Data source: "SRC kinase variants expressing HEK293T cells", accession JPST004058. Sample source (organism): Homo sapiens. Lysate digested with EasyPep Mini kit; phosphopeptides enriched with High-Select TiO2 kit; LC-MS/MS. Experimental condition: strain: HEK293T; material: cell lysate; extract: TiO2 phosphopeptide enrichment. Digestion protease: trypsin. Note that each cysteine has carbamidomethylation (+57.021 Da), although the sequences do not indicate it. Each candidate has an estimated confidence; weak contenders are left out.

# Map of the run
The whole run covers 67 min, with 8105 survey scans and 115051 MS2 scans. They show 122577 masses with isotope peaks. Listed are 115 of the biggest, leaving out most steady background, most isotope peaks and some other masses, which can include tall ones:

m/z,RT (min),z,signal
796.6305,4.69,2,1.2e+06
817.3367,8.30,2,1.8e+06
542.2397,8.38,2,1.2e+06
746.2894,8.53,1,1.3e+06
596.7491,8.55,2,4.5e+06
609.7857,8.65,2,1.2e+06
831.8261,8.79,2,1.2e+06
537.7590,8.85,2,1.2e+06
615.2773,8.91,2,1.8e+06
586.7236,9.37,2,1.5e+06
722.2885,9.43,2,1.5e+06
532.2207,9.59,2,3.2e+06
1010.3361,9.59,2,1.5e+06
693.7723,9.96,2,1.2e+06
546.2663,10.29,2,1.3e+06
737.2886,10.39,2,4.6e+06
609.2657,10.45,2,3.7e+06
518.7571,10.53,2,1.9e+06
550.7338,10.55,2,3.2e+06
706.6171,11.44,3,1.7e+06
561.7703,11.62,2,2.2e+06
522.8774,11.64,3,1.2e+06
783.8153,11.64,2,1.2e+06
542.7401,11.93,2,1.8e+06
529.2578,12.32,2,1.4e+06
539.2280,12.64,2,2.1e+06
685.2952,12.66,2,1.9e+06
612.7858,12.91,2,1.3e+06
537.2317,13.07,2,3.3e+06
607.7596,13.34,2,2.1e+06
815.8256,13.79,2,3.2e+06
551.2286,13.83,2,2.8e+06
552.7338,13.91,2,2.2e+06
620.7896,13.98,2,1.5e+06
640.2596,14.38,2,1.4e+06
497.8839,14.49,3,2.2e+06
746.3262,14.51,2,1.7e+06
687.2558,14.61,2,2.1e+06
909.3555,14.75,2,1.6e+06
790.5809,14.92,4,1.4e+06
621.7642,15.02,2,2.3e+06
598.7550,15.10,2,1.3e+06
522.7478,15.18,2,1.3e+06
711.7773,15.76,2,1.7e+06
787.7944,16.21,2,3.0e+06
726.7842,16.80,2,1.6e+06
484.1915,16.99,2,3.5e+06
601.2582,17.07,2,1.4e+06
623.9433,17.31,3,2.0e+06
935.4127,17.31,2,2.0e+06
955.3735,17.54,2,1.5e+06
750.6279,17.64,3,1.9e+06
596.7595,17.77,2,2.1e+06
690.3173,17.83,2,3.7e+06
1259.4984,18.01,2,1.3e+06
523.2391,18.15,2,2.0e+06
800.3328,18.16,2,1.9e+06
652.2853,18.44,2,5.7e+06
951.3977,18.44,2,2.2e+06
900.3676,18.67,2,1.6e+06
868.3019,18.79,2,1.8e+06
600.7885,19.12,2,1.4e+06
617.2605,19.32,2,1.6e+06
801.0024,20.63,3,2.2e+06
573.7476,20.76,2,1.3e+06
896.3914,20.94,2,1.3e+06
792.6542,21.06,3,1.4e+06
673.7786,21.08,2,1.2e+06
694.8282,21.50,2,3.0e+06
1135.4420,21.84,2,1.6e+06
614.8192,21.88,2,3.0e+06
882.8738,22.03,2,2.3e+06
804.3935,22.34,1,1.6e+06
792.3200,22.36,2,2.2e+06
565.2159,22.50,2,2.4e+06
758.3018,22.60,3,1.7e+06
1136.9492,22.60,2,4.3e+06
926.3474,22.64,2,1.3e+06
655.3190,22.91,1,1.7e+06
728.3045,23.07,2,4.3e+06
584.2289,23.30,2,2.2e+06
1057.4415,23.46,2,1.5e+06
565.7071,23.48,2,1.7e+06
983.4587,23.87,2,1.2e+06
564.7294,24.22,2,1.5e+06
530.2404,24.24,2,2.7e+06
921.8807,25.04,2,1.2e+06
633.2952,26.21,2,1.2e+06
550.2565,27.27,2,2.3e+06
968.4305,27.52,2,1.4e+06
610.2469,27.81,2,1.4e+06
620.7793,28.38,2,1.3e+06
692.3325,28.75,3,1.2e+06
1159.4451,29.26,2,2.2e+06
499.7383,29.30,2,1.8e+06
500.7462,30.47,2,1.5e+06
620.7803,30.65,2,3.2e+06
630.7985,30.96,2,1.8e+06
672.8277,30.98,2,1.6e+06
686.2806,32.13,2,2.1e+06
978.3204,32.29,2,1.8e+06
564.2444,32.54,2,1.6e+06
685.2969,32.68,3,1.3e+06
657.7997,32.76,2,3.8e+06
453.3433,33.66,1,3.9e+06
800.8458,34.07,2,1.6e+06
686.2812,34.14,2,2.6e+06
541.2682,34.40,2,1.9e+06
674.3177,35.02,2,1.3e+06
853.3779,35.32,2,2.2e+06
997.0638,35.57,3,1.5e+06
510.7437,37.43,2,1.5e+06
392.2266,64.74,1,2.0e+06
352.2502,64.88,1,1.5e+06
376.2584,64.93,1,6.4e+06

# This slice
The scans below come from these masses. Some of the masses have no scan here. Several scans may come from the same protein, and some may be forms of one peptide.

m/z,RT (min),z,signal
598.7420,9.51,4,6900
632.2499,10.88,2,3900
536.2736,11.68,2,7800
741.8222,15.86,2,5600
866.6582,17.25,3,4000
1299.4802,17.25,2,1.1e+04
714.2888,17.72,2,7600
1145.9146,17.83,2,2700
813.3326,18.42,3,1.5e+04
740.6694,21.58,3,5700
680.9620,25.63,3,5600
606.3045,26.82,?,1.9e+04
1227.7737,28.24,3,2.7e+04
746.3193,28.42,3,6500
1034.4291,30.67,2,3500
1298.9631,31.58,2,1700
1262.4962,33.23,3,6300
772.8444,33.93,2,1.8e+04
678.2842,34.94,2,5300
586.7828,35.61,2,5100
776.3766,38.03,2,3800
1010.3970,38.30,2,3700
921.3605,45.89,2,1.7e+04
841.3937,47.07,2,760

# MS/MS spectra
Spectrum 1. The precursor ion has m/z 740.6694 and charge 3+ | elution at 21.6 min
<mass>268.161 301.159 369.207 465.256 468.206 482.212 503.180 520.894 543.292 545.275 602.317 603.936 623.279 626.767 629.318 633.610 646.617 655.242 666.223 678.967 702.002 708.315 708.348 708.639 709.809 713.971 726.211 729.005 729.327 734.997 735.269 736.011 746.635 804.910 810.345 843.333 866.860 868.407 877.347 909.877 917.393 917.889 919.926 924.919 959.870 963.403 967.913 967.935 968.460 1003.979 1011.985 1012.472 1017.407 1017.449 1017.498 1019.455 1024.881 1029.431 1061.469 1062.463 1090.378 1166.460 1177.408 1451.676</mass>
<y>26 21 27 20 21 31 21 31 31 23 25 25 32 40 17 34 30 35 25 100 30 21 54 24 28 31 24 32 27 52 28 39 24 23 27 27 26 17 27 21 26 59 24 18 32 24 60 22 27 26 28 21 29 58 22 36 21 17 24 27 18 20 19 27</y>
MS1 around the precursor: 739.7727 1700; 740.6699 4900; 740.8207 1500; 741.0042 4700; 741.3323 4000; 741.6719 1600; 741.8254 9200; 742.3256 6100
Top hit: VSVTTNTTDSVSDEEKVS(ph)GGK
ID confidence: low
Alternatives: VSVTTNTTDSVS(ph)DEEKVSGGK - very low; VSVTTNTTDS(ph)VSDEEKVSGGK - very low
From: Dual E2 ubiquitin-conjugating enzyme/E3 ubiquitin-protein ligase BIRC6 (BIRC6, Q9NR09)
What each peak is (best match):
m/z 866.860: y16++
m/z 917.393: y17++
m/z 967.913: y18++
m/z 1017.449: y19++
m/z 602.317: b6
m/z 1017.498: y10-H3PO4
m/z 868.407: y17-H3PO4++
m/z 968.460: y19-H3PO4++
m/z 1011.985: y20-H3PO4++
m/z 268.161: b3-H2O
m/z 369.207: b4-H2O
m/z 734.997: p-NH3+++

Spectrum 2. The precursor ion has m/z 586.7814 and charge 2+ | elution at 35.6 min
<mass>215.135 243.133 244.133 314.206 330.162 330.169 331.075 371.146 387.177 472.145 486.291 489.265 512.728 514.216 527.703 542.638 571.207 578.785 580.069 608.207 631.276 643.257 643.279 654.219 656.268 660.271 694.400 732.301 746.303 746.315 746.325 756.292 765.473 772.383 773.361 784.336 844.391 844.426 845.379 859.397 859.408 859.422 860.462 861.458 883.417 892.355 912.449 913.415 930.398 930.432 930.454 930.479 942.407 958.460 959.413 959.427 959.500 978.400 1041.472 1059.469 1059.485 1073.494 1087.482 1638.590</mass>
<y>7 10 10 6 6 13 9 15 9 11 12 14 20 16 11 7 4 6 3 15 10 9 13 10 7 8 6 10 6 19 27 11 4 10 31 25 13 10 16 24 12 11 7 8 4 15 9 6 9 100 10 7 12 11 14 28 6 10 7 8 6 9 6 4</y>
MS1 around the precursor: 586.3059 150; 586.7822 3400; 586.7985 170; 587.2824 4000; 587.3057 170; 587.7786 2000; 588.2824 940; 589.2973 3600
Top hit: LEALDY(ph)LQK
ID confidence: high
From: PHD finger protein 20-like protein 1 (PHF20L1, A8MW92)
What each peak is:
m/z 631.276: y4
m/z 746.315: y5
m/z 859.397: y6
m/z 930.432: y7
m/z 1059.469: y8
m/z 243.133: b2
m/z 913.415: y7-NH3
m/z 1041.472: y8-H2O
m/z 215.135: a2
m/z 472.145: internal-LDY(ph)

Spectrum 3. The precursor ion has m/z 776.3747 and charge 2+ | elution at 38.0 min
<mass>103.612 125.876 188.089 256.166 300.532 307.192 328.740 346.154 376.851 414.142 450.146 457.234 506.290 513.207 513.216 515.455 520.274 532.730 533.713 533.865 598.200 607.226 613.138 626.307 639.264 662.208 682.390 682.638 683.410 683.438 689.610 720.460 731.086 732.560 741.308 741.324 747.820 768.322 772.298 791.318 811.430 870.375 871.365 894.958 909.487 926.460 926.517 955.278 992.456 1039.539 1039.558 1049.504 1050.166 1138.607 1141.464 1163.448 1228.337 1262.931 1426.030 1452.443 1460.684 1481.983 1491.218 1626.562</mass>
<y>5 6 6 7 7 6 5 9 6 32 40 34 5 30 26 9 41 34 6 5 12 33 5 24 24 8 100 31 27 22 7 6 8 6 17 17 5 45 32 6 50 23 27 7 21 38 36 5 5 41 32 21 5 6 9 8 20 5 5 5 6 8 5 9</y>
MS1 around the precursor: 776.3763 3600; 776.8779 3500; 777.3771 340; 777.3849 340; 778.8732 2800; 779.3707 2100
Top hit: AVY(ph)VLDEPEPAIR
ID confidence: fairly high
From: Bromo adjacent homology domain-containing 1 protein (BAHD1, Q8TBE0)
What each peak is:
m/z 682.390: y6
m/z 811.430: y7
m/z 926.460: y8
m/z 1039.539: y9
m/z 520.274: y9++
m/z 1138.607: y10
m/z 414.142: b3
m/z 513.207: b4
m/z 626.307: b5
m/z 741.324: b6
m/z 870.375: b7

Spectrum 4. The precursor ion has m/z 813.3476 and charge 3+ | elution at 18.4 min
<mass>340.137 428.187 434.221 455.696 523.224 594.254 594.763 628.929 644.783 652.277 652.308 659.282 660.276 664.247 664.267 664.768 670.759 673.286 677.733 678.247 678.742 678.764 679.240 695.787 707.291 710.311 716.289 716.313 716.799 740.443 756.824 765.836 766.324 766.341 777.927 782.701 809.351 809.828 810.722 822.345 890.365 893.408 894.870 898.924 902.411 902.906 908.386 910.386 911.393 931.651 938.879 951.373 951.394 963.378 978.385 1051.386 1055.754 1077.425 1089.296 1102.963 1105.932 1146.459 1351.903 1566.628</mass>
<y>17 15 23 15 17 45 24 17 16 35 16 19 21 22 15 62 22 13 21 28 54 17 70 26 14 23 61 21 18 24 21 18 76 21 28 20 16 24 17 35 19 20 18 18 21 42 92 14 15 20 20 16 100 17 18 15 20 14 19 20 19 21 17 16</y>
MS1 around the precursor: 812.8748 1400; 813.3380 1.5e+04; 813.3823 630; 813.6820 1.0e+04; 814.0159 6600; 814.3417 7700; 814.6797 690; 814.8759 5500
Top hit: KVEEEQEADEEDVSEEEAESK
ID confidence: fairly high
From: Thioredoxin-related transmembrane protein 1 (TMX1, Q9H3N1)
What each peak is:
m/z 434.221: y4
m/z 908.386: y8
m/z 1566.628: y14
m/z 1105.932: y19++
m/z 594.254: b10++
m/z 716.289: b12++
m/z 765.836: b13++
m/z 809.351: b14++
m/z 1102.963: b19++
m/z 1146.459: b20++
m/z 890.365: y8-H2O
m/z 428.187: b7-NH3++
m/z 707.291: b12-H2O++
m/z 756.824: b13-H2O++
m/z 766.341: b13++ isotope

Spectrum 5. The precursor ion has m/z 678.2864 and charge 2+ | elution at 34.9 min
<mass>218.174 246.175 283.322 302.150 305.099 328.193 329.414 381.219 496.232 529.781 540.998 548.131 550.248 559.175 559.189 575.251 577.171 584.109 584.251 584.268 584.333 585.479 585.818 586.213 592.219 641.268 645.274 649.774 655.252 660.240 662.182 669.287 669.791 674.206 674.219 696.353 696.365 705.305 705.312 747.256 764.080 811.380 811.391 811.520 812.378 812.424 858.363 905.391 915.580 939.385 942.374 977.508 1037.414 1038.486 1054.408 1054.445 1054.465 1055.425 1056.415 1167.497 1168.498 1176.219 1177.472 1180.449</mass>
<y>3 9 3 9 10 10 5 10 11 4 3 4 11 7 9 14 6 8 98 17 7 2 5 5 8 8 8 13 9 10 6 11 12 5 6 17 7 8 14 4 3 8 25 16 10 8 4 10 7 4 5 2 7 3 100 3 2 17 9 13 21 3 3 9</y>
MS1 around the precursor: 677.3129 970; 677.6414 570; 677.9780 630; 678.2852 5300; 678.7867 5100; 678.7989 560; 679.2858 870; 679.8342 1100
Top hit: GMIY(ph)DSLDYAK
ID confidence: high
From: Small ribosomal subunit protein eS24 (RPS24, P62847)
What each peak is:
m/z 381.219: y3
m/z 496.232: y4
m/z 696.353: y6
m/z 811.380: y7
m/z 1054.408: y8
m/z 1167.497: y9
m/z 584.251: y9++
m/z 649.774: y10++
m/z 302.150: b3
m/z 747.256: b6
m/z 575.251: y9-H2O++
m/z 641.268: y10-NH3++
m/z 669.287: p-H2O++
m/z 559.175: internal-IY(ph)DS
m/z 669.791: p-H2O++ isotope

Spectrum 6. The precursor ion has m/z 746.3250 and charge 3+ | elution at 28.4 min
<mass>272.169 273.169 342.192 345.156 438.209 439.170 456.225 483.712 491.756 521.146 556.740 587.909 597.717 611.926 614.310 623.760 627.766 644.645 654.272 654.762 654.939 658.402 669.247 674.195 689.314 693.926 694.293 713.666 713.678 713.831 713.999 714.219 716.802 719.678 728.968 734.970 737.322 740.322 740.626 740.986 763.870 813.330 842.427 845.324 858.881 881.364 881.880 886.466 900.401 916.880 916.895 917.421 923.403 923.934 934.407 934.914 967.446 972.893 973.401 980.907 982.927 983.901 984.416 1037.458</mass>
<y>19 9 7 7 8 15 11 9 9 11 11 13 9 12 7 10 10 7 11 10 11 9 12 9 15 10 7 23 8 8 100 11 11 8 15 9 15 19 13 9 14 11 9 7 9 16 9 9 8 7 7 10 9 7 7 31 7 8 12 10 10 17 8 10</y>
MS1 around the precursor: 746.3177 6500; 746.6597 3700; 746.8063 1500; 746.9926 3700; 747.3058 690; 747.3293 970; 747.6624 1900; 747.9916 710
Top hit: YLQAHTQSVY(ph)NYHLS(ph)PR
ID confidence: fairly high
Alternatives: YLQAHTQSVYNY(ph)HLS(ph)PR - very low
From: ETS domain-containing transcription factor ERF (ERF, P50548)
What each peak is (best match):
m/z 272.169: y2
m/z 439.170: y3
m/z 689.314: y5
m/z 345.156: y5++
m/z 483.712: y7++
m/z 654.762: y9++
m/z 881.364: y13++
m/z 916.880: y14++
m/z 980.907: y15++
m/z 654.272: y15+++
m/z 1037.458: y16++
m/z 842.427: b7
m/z 456.225: b8-H2O++
m/z 627.766: b10-NH3++
m/z 934.407: b15-H3PO4++
m/z 982.927: b16-H3PO4++
m/z 713.666: p-H3PO4+++
m/z 740.322: p-H2O+++
m/z 438.209: internal-QAHT
m/z 521.146: internal-Y(ph)NY

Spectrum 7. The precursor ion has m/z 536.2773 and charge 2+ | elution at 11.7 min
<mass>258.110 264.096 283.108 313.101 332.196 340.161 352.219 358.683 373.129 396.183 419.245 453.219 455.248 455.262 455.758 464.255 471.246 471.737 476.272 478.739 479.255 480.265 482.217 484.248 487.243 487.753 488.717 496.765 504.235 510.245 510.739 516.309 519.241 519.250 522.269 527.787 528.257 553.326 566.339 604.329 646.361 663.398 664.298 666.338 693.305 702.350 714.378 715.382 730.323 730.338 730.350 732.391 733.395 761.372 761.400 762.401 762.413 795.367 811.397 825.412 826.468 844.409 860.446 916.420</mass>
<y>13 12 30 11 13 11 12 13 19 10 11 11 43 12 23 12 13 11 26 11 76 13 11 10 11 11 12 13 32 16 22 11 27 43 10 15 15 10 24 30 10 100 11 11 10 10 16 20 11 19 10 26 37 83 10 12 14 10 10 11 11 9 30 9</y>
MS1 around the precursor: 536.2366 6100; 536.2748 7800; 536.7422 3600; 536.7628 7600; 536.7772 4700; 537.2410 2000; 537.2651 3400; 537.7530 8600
Top hit: NPQQQESLK
ID confidence: high
From: BAG family molecular chaperone regulator 2 (BAG2, O95816)
What each peak is:
m/z 476.272: y4
m/z 604.329: y5
m/z 732.391: y6
m/z 860.446: y7
m/z 479.255: y8++
m/z 340.161: b3
m/z 714.378: y6-H2O

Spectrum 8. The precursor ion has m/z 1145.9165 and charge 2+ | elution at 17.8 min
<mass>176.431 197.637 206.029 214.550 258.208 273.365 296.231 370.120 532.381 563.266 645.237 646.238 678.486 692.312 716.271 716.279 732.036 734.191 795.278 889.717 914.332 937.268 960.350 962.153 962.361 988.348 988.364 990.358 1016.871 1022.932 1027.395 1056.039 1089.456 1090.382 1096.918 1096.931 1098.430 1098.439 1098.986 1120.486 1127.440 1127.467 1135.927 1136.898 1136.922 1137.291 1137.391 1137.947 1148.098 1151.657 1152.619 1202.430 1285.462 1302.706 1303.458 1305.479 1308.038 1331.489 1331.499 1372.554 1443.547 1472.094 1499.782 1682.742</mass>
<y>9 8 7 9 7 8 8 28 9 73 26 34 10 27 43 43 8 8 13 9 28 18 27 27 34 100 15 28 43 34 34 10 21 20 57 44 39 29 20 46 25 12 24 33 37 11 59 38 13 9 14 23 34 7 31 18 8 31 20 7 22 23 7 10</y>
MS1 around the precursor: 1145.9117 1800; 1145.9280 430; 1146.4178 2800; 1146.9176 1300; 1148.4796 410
Top hit: EEEQEADEEDVS(ph)EEEAESK
ID confidence: low
From: Thioredoxin-related transmembrane protein 1 (TMX1, Q9H3N1), if the peptide is right
What each peak is:
m/z 563.266: y5
m/z 692.312: y6
m/z 988.348: y8
m/z 1202.430: y10
m/z 1331.489: y11
m/z 1016.871: y17++
m/z 645.237: b5
m/z 716.271: b6
m/z 960.350: b8
m/z 370.120: b3-H2O
m/z 1285.462: b11-H2O
m/z 1096.931: p-H3PO4++
m/z 1136.922: p-H2O++
m/z 1137.391: p-NH3++

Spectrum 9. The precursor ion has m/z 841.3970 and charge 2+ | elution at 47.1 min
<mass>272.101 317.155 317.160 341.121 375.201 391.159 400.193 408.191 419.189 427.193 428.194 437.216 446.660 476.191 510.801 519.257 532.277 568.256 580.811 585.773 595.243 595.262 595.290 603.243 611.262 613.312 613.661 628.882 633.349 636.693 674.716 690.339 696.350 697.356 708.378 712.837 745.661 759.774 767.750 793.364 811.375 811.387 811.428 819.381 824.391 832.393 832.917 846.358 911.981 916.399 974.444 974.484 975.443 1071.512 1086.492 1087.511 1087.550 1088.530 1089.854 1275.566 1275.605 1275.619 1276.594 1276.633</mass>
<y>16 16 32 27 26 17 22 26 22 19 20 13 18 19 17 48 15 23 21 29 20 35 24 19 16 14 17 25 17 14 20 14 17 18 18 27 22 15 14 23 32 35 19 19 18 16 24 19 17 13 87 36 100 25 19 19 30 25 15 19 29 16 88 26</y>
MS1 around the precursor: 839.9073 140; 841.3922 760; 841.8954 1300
Top hit: TTGFGMIYDSLDYAK
ID confidence: fairly high
From: Small ribosomal subunit protein eS24 (RPS24, P62847)
What each peak is:
m/z 696.350: y6
m/z 811.387: y7
m/z 974.444: y8
m/z 1087.511: y9
m/z 1275.605: y11
m/z 595.262: b6
m/z 793.364: y7-H2O
m/z 690.339: b7-H2O
m/z 832.393: p-H2O++
m/z 975.443: y8 isotope

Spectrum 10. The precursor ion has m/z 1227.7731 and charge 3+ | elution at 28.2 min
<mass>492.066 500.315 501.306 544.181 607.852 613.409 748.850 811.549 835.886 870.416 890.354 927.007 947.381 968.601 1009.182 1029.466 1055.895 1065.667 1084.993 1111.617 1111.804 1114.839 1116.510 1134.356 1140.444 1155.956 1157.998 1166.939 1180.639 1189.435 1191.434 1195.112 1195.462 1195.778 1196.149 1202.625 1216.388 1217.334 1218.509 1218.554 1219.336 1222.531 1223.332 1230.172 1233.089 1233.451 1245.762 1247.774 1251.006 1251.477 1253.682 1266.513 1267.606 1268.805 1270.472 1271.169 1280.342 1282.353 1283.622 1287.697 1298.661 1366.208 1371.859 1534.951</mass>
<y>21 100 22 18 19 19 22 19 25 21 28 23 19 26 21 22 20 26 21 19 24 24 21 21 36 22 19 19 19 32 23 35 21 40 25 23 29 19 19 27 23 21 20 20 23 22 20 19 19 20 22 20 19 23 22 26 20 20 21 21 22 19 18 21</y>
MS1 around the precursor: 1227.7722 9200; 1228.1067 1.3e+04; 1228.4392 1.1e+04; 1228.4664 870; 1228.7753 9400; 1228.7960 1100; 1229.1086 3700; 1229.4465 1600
Top hit: EVEEDS(ph)EDEEMSEDEEDDS(ph)S(ph)GEEVVIPQKK
ID confidence: very low
Alternatives: EVEEDS(ph)EDEEMS(ph)EDEEDDS(ph)SGEEVVIPQKK - very low; EVEEDS(ph)EDEEMS(ph)EDEEDDSS(ph)GEEVVIPQKK - very low
From: Nucleolin (NCL, P19338), if the peptide is right
What each peak is (best match):
m/z 500.315: y4
m/z 613.409: y5
m/z 811.549: y7
m/z 1140.444: y19++
m/z 1270.472: y21++
m/z 1195.112: p-H3PO4+++

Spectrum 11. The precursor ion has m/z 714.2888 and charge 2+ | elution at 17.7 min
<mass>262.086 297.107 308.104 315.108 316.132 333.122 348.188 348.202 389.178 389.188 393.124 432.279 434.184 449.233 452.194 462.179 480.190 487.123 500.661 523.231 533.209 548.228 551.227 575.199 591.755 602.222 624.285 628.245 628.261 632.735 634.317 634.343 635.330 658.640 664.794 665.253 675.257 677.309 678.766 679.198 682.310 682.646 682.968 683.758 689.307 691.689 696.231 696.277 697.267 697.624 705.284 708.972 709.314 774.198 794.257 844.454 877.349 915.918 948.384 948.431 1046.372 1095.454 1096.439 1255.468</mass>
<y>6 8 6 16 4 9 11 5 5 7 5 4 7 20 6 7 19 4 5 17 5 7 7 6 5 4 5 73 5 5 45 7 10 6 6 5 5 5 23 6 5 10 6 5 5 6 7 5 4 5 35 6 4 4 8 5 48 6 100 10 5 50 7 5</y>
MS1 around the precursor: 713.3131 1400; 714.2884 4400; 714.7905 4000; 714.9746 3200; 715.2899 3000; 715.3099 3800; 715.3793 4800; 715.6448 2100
Top hit: ATCFAY(ph)GQTGSGK
ID confidence: high
From: Kinesin-like protein KIF2A (KIF2A, O00139) (or a close relative)
What each peak is:
m/z 348.188: y4
m/z 449.233: y5
m/z 634.317: y7
m/z 877.349: y8
m/z 948.384: y9
m/z 1095.454: y10
m/z 548.228: y10++
m/z 1255.468: y11
m/z 628.245: y11++
m/z 678.766: y12++
m/z 333.122: b3
m/z 480.190: b4
m/z 551.227: b5
m/z 794.257: b6
m/z 315.108: b3-H2O
m/z 462.179: b4-H2O
m/z 533.209: b5-H2O
m/z 452.194: a4
m/z 523.231: a5
m/z 705.284: p-H2O++
m/z 262.086: internal-TC
m/z 308.104: internal-CF

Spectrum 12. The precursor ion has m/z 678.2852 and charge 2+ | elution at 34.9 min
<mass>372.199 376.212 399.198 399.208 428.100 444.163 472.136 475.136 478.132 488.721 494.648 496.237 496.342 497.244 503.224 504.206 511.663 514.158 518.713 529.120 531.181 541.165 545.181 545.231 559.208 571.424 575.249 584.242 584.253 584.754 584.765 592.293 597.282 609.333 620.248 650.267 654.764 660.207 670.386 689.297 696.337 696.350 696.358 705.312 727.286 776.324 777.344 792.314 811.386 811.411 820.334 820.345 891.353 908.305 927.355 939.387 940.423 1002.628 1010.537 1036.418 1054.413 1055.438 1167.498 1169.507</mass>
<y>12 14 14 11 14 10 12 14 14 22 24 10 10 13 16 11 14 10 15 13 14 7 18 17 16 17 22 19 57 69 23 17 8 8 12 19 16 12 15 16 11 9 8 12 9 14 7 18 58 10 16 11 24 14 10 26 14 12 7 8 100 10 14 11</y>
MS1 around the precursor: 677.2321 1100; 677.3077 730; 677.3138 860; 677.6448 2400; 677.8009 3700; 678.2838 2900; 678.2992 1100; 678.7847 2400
Same precursor as scan 5 and at about the same time. Shared peaks include scan 5's y4, y6, y7, y8, y9 and y9++.
Top hit: GMIY(ph)DSLDYAK
ID confidence: high
From: Small ribosomal subunit protein eS24 (RPS24, P62847)
What each peak is:
m/z 496.237: y4
m/z 609.333: y5
m/z 696.358: y6
m/z 811.386: y7
m/z 1054.413: y8
m/z 1167.498: y9
m/z 584.253: y9++
m/z 545.181: b4
m/z 660.207: b5
m/z 592.293: y5-NH3
m/z 1036.418: y8-H2O
m/z 518.713: y8-H2O++
m/z 575.249: y9-H2O++
m/z 584.754: y9++ isotope

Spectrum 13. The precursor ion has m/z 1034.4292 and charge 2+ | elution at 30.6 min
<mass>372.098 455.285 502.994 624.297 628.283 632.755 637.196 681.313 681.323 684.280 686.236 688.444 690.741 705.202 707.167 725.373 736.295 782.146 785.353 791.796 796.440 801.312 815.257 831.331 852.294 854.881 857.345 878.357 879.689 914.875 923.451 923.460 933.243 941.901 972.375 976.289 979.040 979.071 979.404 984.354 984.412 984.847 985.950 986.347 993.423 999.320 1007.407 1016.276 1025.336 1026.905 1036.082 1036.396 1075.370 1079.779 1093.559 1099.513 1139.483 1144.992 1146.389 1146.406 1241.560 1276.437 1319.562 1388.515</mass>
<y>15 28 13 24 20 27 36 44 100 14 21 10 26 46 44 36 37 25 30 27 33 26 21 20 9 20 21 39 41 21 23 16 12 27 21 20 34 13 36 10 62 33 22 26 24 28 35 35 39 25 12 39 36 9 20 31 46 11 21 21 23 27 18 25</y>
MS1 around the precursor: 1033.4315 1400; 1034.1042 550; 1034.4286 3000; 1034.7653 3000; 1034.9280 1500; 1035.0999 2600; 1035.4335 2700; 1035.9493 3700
Top hit: ADQQY(ph)ECVAEIGEGAYGK
ID confidence: fairly high
From: Cyclin-dependent kinase 6 (CDK6, Q00534)
What each peak is:
m/z 624.297: y6
m/z 681.323: y7
m/z 923.451: y9
m/z 1093.559: y11
m/z 815.257: b6

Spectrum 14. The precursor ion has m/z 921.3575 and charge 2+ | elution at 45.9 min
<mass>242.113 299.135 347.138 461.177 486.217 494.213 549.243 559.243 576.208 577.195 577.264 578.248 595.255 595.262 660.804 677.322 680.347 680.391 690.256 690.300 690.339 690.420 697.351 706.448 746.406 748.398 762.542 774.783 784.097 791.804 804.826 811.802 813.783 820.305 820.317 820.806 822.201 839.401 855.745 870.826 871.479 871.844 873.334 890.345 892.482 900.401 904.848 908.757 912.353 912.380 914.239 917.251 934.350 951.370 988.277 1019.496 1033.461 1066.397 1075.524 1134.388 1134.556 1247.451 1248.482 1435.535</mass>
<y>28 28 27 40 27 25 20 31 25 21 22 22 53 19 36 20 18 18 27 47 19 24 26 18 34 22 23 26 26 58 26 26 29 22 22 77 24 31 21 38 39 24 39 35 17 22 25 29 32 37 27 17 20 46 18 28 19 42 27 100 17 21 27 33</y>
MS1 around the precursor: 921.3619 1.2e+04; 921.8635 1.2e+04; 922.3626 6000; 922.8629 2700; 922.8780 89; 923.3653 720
Compared with scan 9, this peptide measures about 159.92 Da heavier. The peaks in common include that scan's b6. Moved by the same mass: scan 9's y8 to 1134.388, y9 to 1247.451, y11 to 1435.535.
Top hit: TTGFGMIY(ph)DSLDY(ph)AK
ID confidence: fairly high
From: Small ribosomal subunit protein eS24 (RPS24, P62847)
What each peak is:
m/z 461.177: y3
m/z 576.208: y4
m/z 1134.388: y8
m/z 1247.451: y9
m/z 1435.535: y11
m/z 791.804: y12++
m/z 820.317: y13++
m/z 870.826: y14++
m/z 595.255: b6
m/z 951.370: b8
m/z 1066.397: b9
m/z 873.334: y7-H2O
m/z 811.802: y13-NH3++
m/z 242.113: b3-H2O
m/z 690.339: b7-H2O
m/z 1248.482: b11-H2O
m/z 912.353: p-H2O++

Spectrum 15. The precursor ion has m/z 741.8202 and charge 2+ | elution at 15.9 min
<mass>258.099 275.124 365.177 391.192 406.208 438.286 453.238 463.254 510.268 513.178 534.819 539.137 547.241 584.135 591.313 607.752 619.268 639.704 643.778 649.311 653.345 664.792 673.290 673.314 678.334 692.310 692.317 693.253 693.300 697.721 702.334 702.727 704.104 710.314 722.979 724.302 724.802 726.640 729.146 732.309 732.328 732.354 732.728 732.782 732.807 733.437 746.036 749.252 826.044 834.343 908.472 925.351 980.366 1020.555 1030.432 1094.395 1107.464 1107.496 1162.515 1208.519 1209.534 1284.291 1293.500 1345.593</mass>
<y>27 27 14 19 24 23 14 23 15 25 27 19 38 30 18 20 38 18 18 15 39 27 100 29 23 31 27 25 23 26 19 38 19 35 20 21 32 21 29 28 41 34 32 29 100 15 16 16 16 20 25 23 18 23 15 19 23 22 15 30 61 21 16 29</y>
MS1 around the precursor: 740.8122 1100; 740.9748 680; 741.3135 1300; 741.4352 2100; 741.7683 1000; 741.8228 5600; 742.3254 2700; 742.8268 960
Top hit: HHTSSVY(ph)SISER
ID confidence: high
From: Dynamin-binding protein (DNMBP, Q6XZF7)
What each peak is:
m/z 391.192: y3
m/z 591.313: y5
m/z 834.343: y6
m/z 1107.464: y9
m/z 1208.519: y10
m/z 1345.593: y11
m/z 673.290: y11++
m/z 275.124: b2
m/z 649.311: b6
m/z 664.792: y11-NH3++
m/z 732.807: p-H2O++

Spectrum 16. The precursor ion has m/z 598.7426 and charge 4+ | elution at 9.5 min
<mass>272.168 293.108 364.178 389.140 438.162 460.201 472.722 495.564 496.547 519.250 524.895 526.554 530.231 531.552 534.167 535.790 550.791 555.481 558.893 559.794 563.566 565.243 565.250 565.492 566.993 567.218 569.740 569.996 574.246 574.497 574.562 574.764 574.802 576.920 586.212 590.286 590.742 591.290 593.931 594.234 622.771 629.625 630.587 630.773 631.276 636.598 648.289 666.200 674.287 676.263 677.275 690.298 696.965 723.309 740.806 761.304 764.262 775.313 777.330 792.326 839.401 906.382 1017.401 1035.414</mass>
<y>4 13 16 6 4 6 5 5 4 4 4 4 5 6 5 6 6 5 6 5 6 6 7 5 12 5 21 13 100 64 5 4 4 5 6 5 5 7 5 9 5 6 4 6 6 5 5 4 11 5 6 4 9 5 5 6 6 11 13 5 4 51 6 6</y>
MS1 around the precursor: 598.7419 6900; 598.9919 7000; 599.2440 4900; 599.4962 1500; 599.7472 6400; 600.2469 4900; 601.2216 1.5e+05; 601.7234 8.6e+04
Top hit: S(ph)HSDASVGSHSSTESEHGSSSPR
ID confidence: low
Alternatives: SHS(ph)DASVGSHSSTESEHGSSSPR - very low; SHSDASVGS(ph)HSSTESEHGSSSPR - very low; SHSDAS(ph)VGSHSSTESEHGSSSPR - very low
From: Dynamin-binding protein (DNMBP, Q6XZF7)
What each peak is (best match):
m/z 272.168: y2
m/z 590.286: y6
m/z 364.178: y7++
m/z 630.773: y12++
m/z 674.287: y13++
m/z 764.262: b7
m/z 777.330: y15-H2O++
m/z 567.218: b6-H3PO4
m/z 723.309: b8-H3PO4
m/z 676.263: b14-H3PO4++
m/z 574.246: p-H3PO4++++
m/z 594.234: p-H2O++++
m/z 574.497: p-H3PO4++++ isotope
m/z 631.276: y12++ isotope

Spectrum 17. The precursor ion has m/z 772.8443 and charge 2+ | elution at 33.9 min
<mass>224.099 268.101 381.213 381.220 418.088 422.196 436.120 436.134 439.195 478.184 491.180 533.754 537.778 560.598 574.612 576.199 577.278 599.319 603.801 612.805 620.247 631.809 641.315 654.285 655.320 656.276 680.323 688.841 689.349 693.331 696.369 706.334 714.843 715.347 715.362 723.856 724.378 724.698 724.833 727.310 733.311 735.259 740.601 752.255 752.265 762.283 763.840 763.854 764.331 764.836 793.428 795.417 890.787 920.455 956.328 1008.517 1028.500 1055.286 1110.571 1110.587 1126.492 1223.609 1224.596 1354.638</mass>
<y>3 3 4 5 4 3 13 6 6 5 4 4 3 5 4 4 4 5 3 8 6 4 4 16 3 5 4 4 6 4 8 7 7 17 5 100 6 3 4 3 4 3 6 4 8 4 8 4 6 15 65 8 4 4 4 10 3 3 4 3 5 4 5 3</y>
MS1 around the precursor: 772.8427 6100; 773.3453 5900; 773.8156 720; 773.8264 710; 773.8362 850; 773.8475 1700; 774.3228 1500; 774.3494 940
Top hit: S(ph)PGNTSQPPAFFSK
ID confidence: high
From: Nuclear receptor corepressor 2 (NCOR2, Q9Y618)
What each peak is:
m/z 381.213: y3
m/z 599.319: y5
m/z 696.369: y6
m/z 793.428: y7
m/z 1008.517: y9
m/z 1223.609: y11
m/z 689.349: y13++
m/z 436.120: b4
m/z 752.265: b7
m/z 603.801: y11-NH3++
m/z 631.809: y12-H2O++
m/z 224.099: b3-H3PO4
m/z 439.195: b5-H3PO4
m/z 654.285: b7-H3PO4
m/z 723.856: p-H3PO4++
m/z 763.840: p-H2O++
m/z 764.331: p-NH3++

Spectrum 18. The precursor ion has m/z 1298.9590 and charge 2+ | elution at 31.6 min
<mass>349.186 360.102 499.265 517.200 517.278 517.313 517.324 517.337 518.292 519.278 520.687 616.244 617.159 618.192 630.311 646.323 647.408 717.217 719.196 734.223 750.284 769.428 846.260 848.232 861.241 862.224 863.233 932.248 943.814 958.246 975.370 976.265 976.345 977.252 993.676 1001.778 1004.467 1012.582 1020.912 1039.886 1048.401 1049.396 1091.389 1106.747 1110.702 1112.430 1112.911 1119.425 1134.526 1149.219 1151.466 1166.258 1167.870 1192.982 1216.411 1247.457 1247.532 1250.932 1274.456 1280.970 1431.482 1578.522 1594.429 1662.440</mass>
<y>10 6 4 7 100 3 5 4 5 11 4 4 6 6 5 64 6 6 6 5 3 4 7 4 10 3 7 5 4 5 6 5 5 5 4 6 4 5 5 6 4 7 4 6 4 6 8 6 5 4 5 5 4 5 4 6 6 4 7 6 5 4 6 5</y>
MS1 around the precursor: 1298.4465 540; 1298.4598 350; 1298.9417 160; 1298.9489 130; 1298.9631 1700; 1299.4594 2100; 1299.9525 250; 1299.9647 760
Top hit: EDEEDDEDEDEDEDEIEPAAMK
ID confidence: low
From: Nucleolin (NCL, P19338), if the peptide is right
What each peak is:
m/z 349.186: y3
m/z 517.278: y5
m/z 646.323: y6
m/z 1247.532: y11
m/z 1112.430: y19++
m/z 618.192: b5
m/z 360.102: internal-EDD

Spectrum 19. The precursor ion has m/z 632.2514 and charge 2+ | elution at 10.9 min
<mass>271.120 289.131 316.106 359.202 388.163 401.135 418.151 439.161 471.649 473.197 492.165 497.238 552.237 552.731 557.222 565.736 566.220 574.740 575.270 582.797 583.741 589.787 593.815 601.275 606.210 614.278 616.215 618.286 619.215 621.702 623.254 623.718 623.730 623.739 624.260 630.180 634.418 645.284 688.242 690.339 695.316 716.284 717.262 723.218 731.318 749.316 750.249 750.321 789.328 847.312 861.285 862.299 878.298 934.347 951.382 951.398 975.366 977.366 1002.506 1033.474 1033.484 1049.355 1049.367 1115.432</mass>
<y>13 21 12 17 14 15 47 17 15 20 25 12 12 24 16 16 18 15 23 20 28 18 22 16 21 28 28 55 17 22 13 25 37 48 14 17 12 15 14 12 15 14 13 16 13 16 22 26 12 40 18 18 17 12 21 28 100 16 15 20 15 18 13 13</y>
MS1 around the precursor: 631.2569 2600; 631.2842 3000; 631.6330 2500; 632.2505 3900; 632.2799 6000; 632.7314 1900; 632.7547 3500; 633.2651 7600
Top hit: CKPQMNY(ph)DK
ID confidence: high
From: ETS domain-containing transcription factor ERF (ERF, P50548) (or a close relative)
What each peak is:
m/z 619.215: y4
m/z 750.249: y5
m/z 878.298: y6
m/z 975.366: y7
m/z 552.237: y8++
m/z 289.131: b2
m/z 645.284: b5
m/z 861.285: y6-NH3
m/z 271.120: b2-H2O
m/z 623.254: p-H2O++
m/z 623.739: p-NH3++

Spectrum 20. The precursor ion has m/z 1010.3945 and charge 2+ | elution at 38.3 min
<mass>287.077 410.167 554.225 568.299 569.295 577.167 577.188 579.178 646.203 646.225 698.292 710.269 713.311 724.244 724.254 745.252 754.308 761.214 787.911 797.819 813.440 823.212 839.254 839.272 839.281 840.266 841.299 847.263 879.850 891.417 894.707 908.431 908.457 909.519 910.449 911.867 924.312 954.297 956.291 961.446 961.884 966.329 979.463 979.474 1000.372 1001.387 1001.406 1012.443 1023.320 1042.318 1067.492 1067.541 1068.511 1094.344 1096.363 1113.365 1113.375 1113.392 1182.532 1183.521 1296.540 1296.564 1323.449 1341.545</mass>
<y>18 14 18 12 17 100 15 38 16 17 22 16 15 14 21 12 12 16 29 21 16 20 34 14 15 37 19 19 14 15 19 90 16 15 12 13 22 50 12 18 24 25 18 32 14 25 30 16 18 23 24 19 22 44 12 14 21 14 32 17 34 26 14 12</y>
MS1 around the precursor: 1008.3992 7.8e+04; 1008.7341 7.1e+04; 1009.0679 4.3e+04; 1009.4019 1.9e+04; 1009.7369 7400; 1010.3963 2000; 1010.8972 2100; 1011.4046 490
Top hit: FDY(ph)AFDDSAPNEMVYR
ID confidence: high
From: Kinesin-like protein KIF2A (KIF2A, O00139)
What each peak is:
m/z 568.299: y4
m/z 908.431: y7
m/z 979.463: y8
m/z 1296.564: y11
m/z 577.167: b4
m/z 724.244: b5
m/z 839.272: b6
m/z 954.297: b7
m/z 1323.449: b11
m/z 891.417: y7-NH3
m/z 961.446: y8-H2O
m/z 713.311: y12-H2O++
m/z 1023.320: b8-H2O
m/z 1094.344: b9-H2O
m/z 1001.387: p-H2O++

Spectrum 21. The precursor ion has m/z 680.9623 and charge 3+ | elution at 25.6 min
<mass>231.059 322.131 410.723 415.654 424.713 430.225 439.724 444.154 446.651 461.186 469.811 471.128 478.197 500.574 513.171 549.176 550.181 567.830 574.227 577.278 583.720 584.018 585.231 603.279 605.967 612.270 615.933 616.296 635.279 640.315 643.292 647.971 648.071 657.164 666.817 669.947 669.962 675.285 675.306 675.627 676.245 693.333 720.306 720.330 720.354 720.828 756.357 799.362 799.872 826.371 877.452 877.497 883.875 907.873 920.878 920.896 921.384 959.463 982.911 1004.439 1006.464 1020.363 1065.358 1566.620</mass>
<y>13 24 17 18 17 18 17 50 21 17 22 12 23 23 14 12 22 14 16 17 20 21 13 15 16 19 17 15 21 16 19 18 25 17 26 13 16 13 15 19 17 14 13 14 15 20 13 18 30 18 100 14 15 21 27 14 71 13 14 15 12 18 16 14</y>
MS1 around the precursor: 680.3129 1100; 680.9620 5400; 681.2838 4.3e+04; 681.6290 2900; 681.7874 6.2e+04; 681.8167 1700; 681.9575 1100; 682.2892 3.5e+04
Top hit: SLY(ph)SACSSEVPHGPVDQK
ID confidence: fairly high
From: BAG family molecular chaperone regulator 2 (BAG2, O95816)
What each peak is:
m/z 877.452: y8
m/z 640.315: y12++
m/z 720.330: y13++
m/z 799.362: y15++
m/z 920.878: y16++
m/z 444.154: b3
m/z 1065.358: b9
m/z 430.225: y8-H2O++
m/z 513.171: b4-H2O
m/z 675.285: p-NH3+++
m/z 720.828: y13++ isotope

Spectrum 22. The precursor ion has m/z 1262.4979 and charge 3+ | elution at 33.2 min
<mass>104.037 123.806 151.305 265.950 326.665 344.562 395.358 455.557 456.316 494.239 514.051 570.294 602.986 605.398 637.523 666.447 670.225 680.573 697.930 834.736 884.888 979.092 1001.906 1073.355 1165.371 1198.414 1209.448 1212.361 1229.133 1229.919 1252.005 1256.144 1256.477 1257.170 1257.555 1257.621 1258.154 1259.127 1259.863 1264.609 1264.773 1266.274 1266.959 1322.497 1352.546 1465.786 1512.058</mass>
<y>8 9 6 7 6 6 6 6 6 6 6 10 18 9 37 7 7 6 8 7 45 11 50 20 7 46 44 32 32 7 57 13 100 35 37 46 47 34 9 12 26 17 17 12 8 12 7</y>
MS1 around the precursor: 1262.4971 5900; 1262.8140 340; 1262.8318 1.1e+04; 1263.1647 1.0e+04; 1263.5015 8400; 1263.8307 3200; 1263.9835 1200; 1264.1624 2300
Top hit: not identified

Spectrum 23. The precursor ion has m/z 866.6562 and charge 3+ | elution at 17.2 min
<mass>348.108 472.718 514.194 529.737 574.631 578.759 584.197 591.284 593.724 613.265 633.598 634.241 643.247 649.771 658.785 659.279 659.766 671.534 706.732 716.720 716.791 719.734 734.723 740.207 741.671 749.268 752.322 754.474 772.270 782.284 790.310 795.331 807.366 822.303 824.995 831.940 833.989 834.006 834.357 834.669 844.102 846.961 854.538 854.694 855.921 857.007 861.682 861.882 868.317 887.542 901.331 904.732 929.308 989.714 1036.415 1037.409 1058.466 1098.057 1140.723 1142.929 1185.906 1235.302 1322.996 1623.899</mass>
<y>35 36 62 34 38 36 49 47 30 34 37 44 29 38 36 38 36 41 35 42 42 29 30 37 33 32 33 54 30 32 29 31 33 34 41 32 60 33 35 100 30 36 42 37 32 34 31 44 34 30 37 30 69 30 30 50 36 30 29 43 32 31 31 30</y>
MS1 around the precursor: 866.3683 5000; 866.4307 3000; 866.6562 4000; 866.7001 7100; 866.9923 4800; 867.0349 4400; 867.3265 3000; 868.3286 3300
Top hit: KVEEEQEADEEDVS(ph)EEEAES(ph)K
ID confidence: fairly high
From: Thioredoxin-related transmembrane protein 1 (TMX1, Q9H3N1)
What each peak is:
m/z 514.194: y4
m/z 772.270: y6
m/z 901.331: y7
m/z 584.197: y9++
m/z 1185.906: y19++
m/z 1058.466: b9
m/z 529.737: b9++
m/z 658.785: b11++
m/z 1142.929: b19++
m/z 649.771: b11-H2O++
m/z 833.989: p-H3PO4+++

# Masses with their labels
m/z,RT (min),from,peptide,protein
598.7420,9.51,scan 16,S(ph)HSDASVGSHSSTESEHGSSSPR (site uncertain),DNMBP
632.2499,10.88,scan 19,CKPQMNY(ph)DK,ERF (or a close relative)
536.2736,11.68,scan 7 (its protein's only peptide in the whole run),NPQQQESLK,BAG2 (rests on one peptide)
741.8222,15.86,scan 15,HHTSSVY(ph)SISER,DNMBP
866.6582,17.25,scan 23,KVEEEQEADEEDVS(ph)EEEAES(ph)K,TMX1
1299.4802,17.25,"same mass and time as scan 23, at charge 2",KVEEEQEADEEDVS(ph)EEEAES(ph)K,TMX1
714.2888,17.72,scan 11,ATCFAY(ph)GQTGSGK,KIF2A (or a close relative)
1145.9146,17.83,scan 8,EEEQEADEEDVS(ph)EEEAESK (uncertain),"TMX1, if the peptide is right"
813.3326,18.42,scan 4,KVEEEQEADEEDVSEEEAESK,TMX1
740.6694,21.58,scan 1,VSVTTNTTDSVSDEEKVS(ph)GGK (site uncertain),BIRC6
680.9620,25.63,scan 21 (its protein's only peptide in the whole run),SLY(ph)SACSSEVPHGPVDQK,BAG2 (rests on one peptide)
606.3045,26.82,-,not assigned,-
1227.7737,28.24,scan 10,EVEEDS(ph)EDEEMSEDEEDDS(ph)S(ph)GEEVVIPQKK (only a guess),"NCL, if the peptide is right"
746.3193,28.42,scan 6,YLQAHTQSVY(ph)NYHLS(ph)PR (site uncertain),ERF
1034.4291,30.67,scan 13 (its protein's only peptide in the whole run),ADQQY(ph)ECVAEIGEGAYGK,CDK6 (rests on one peptide)
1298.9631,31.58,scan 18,EDEEDDEDEDEDEDEIEPAAMK (uncertain),"NCL, if the peptide is right"
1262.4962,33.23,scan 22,not assigned,-
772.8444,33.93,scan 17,S(ph)PGNTSQPPAFFSK,NCOR2
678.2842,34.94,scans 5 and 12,GMIY(ph)DSLDYAK,RPS24
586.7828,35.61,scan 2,LEALDY(ph)LQK,PHF20L1
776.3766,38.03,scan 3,AVY(ph)VLDEPEPAIR,BAHD1
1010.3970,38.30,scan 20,FDY(ph)AFDDSAPNEMVYR,KIF2A
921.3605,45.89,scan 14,TTGFGMIY(ph)DSLDY(ph)AK,RPS24
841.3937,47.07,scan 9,TTGFGMIYDSLDYAK,RPS24

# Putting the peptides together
- Scans 5, 9, 12 and 14: 2 peptides of Small ribosomal subunit protein eS24 (RPS24, P62847). These scans cover residues 69-83 of its 133 residues.
- Scans 6 and 19: 2 peptides of ETS domain-containing transcription factor ERF (ERF, P50548). These scans cover residues 72-80 and 313-329 of its 548 residues. 1 of the peptides could also come from a close relative.
- Scans 7 and 21: 2 peptides of BAG family molecular chaperone regulator 2 (BAG2, O95816). These scans cover residues 103-111 and 137-154 of its 211 residues.
- Scans 11 and 20: 2 peptides of Kinesin-like protein KIF2A (KIF2A, O00139). These scans cover residues 276-291 and 307-319 of its 706 residues. 1 of the peptides could also come from a close relative.
- Scans 15 and 16: 2 peptides of Dynamin-binding protein (DNMBP, Q6XZF7). These scans cover residues 509-520 and 1351-1373 of its 1577 residues.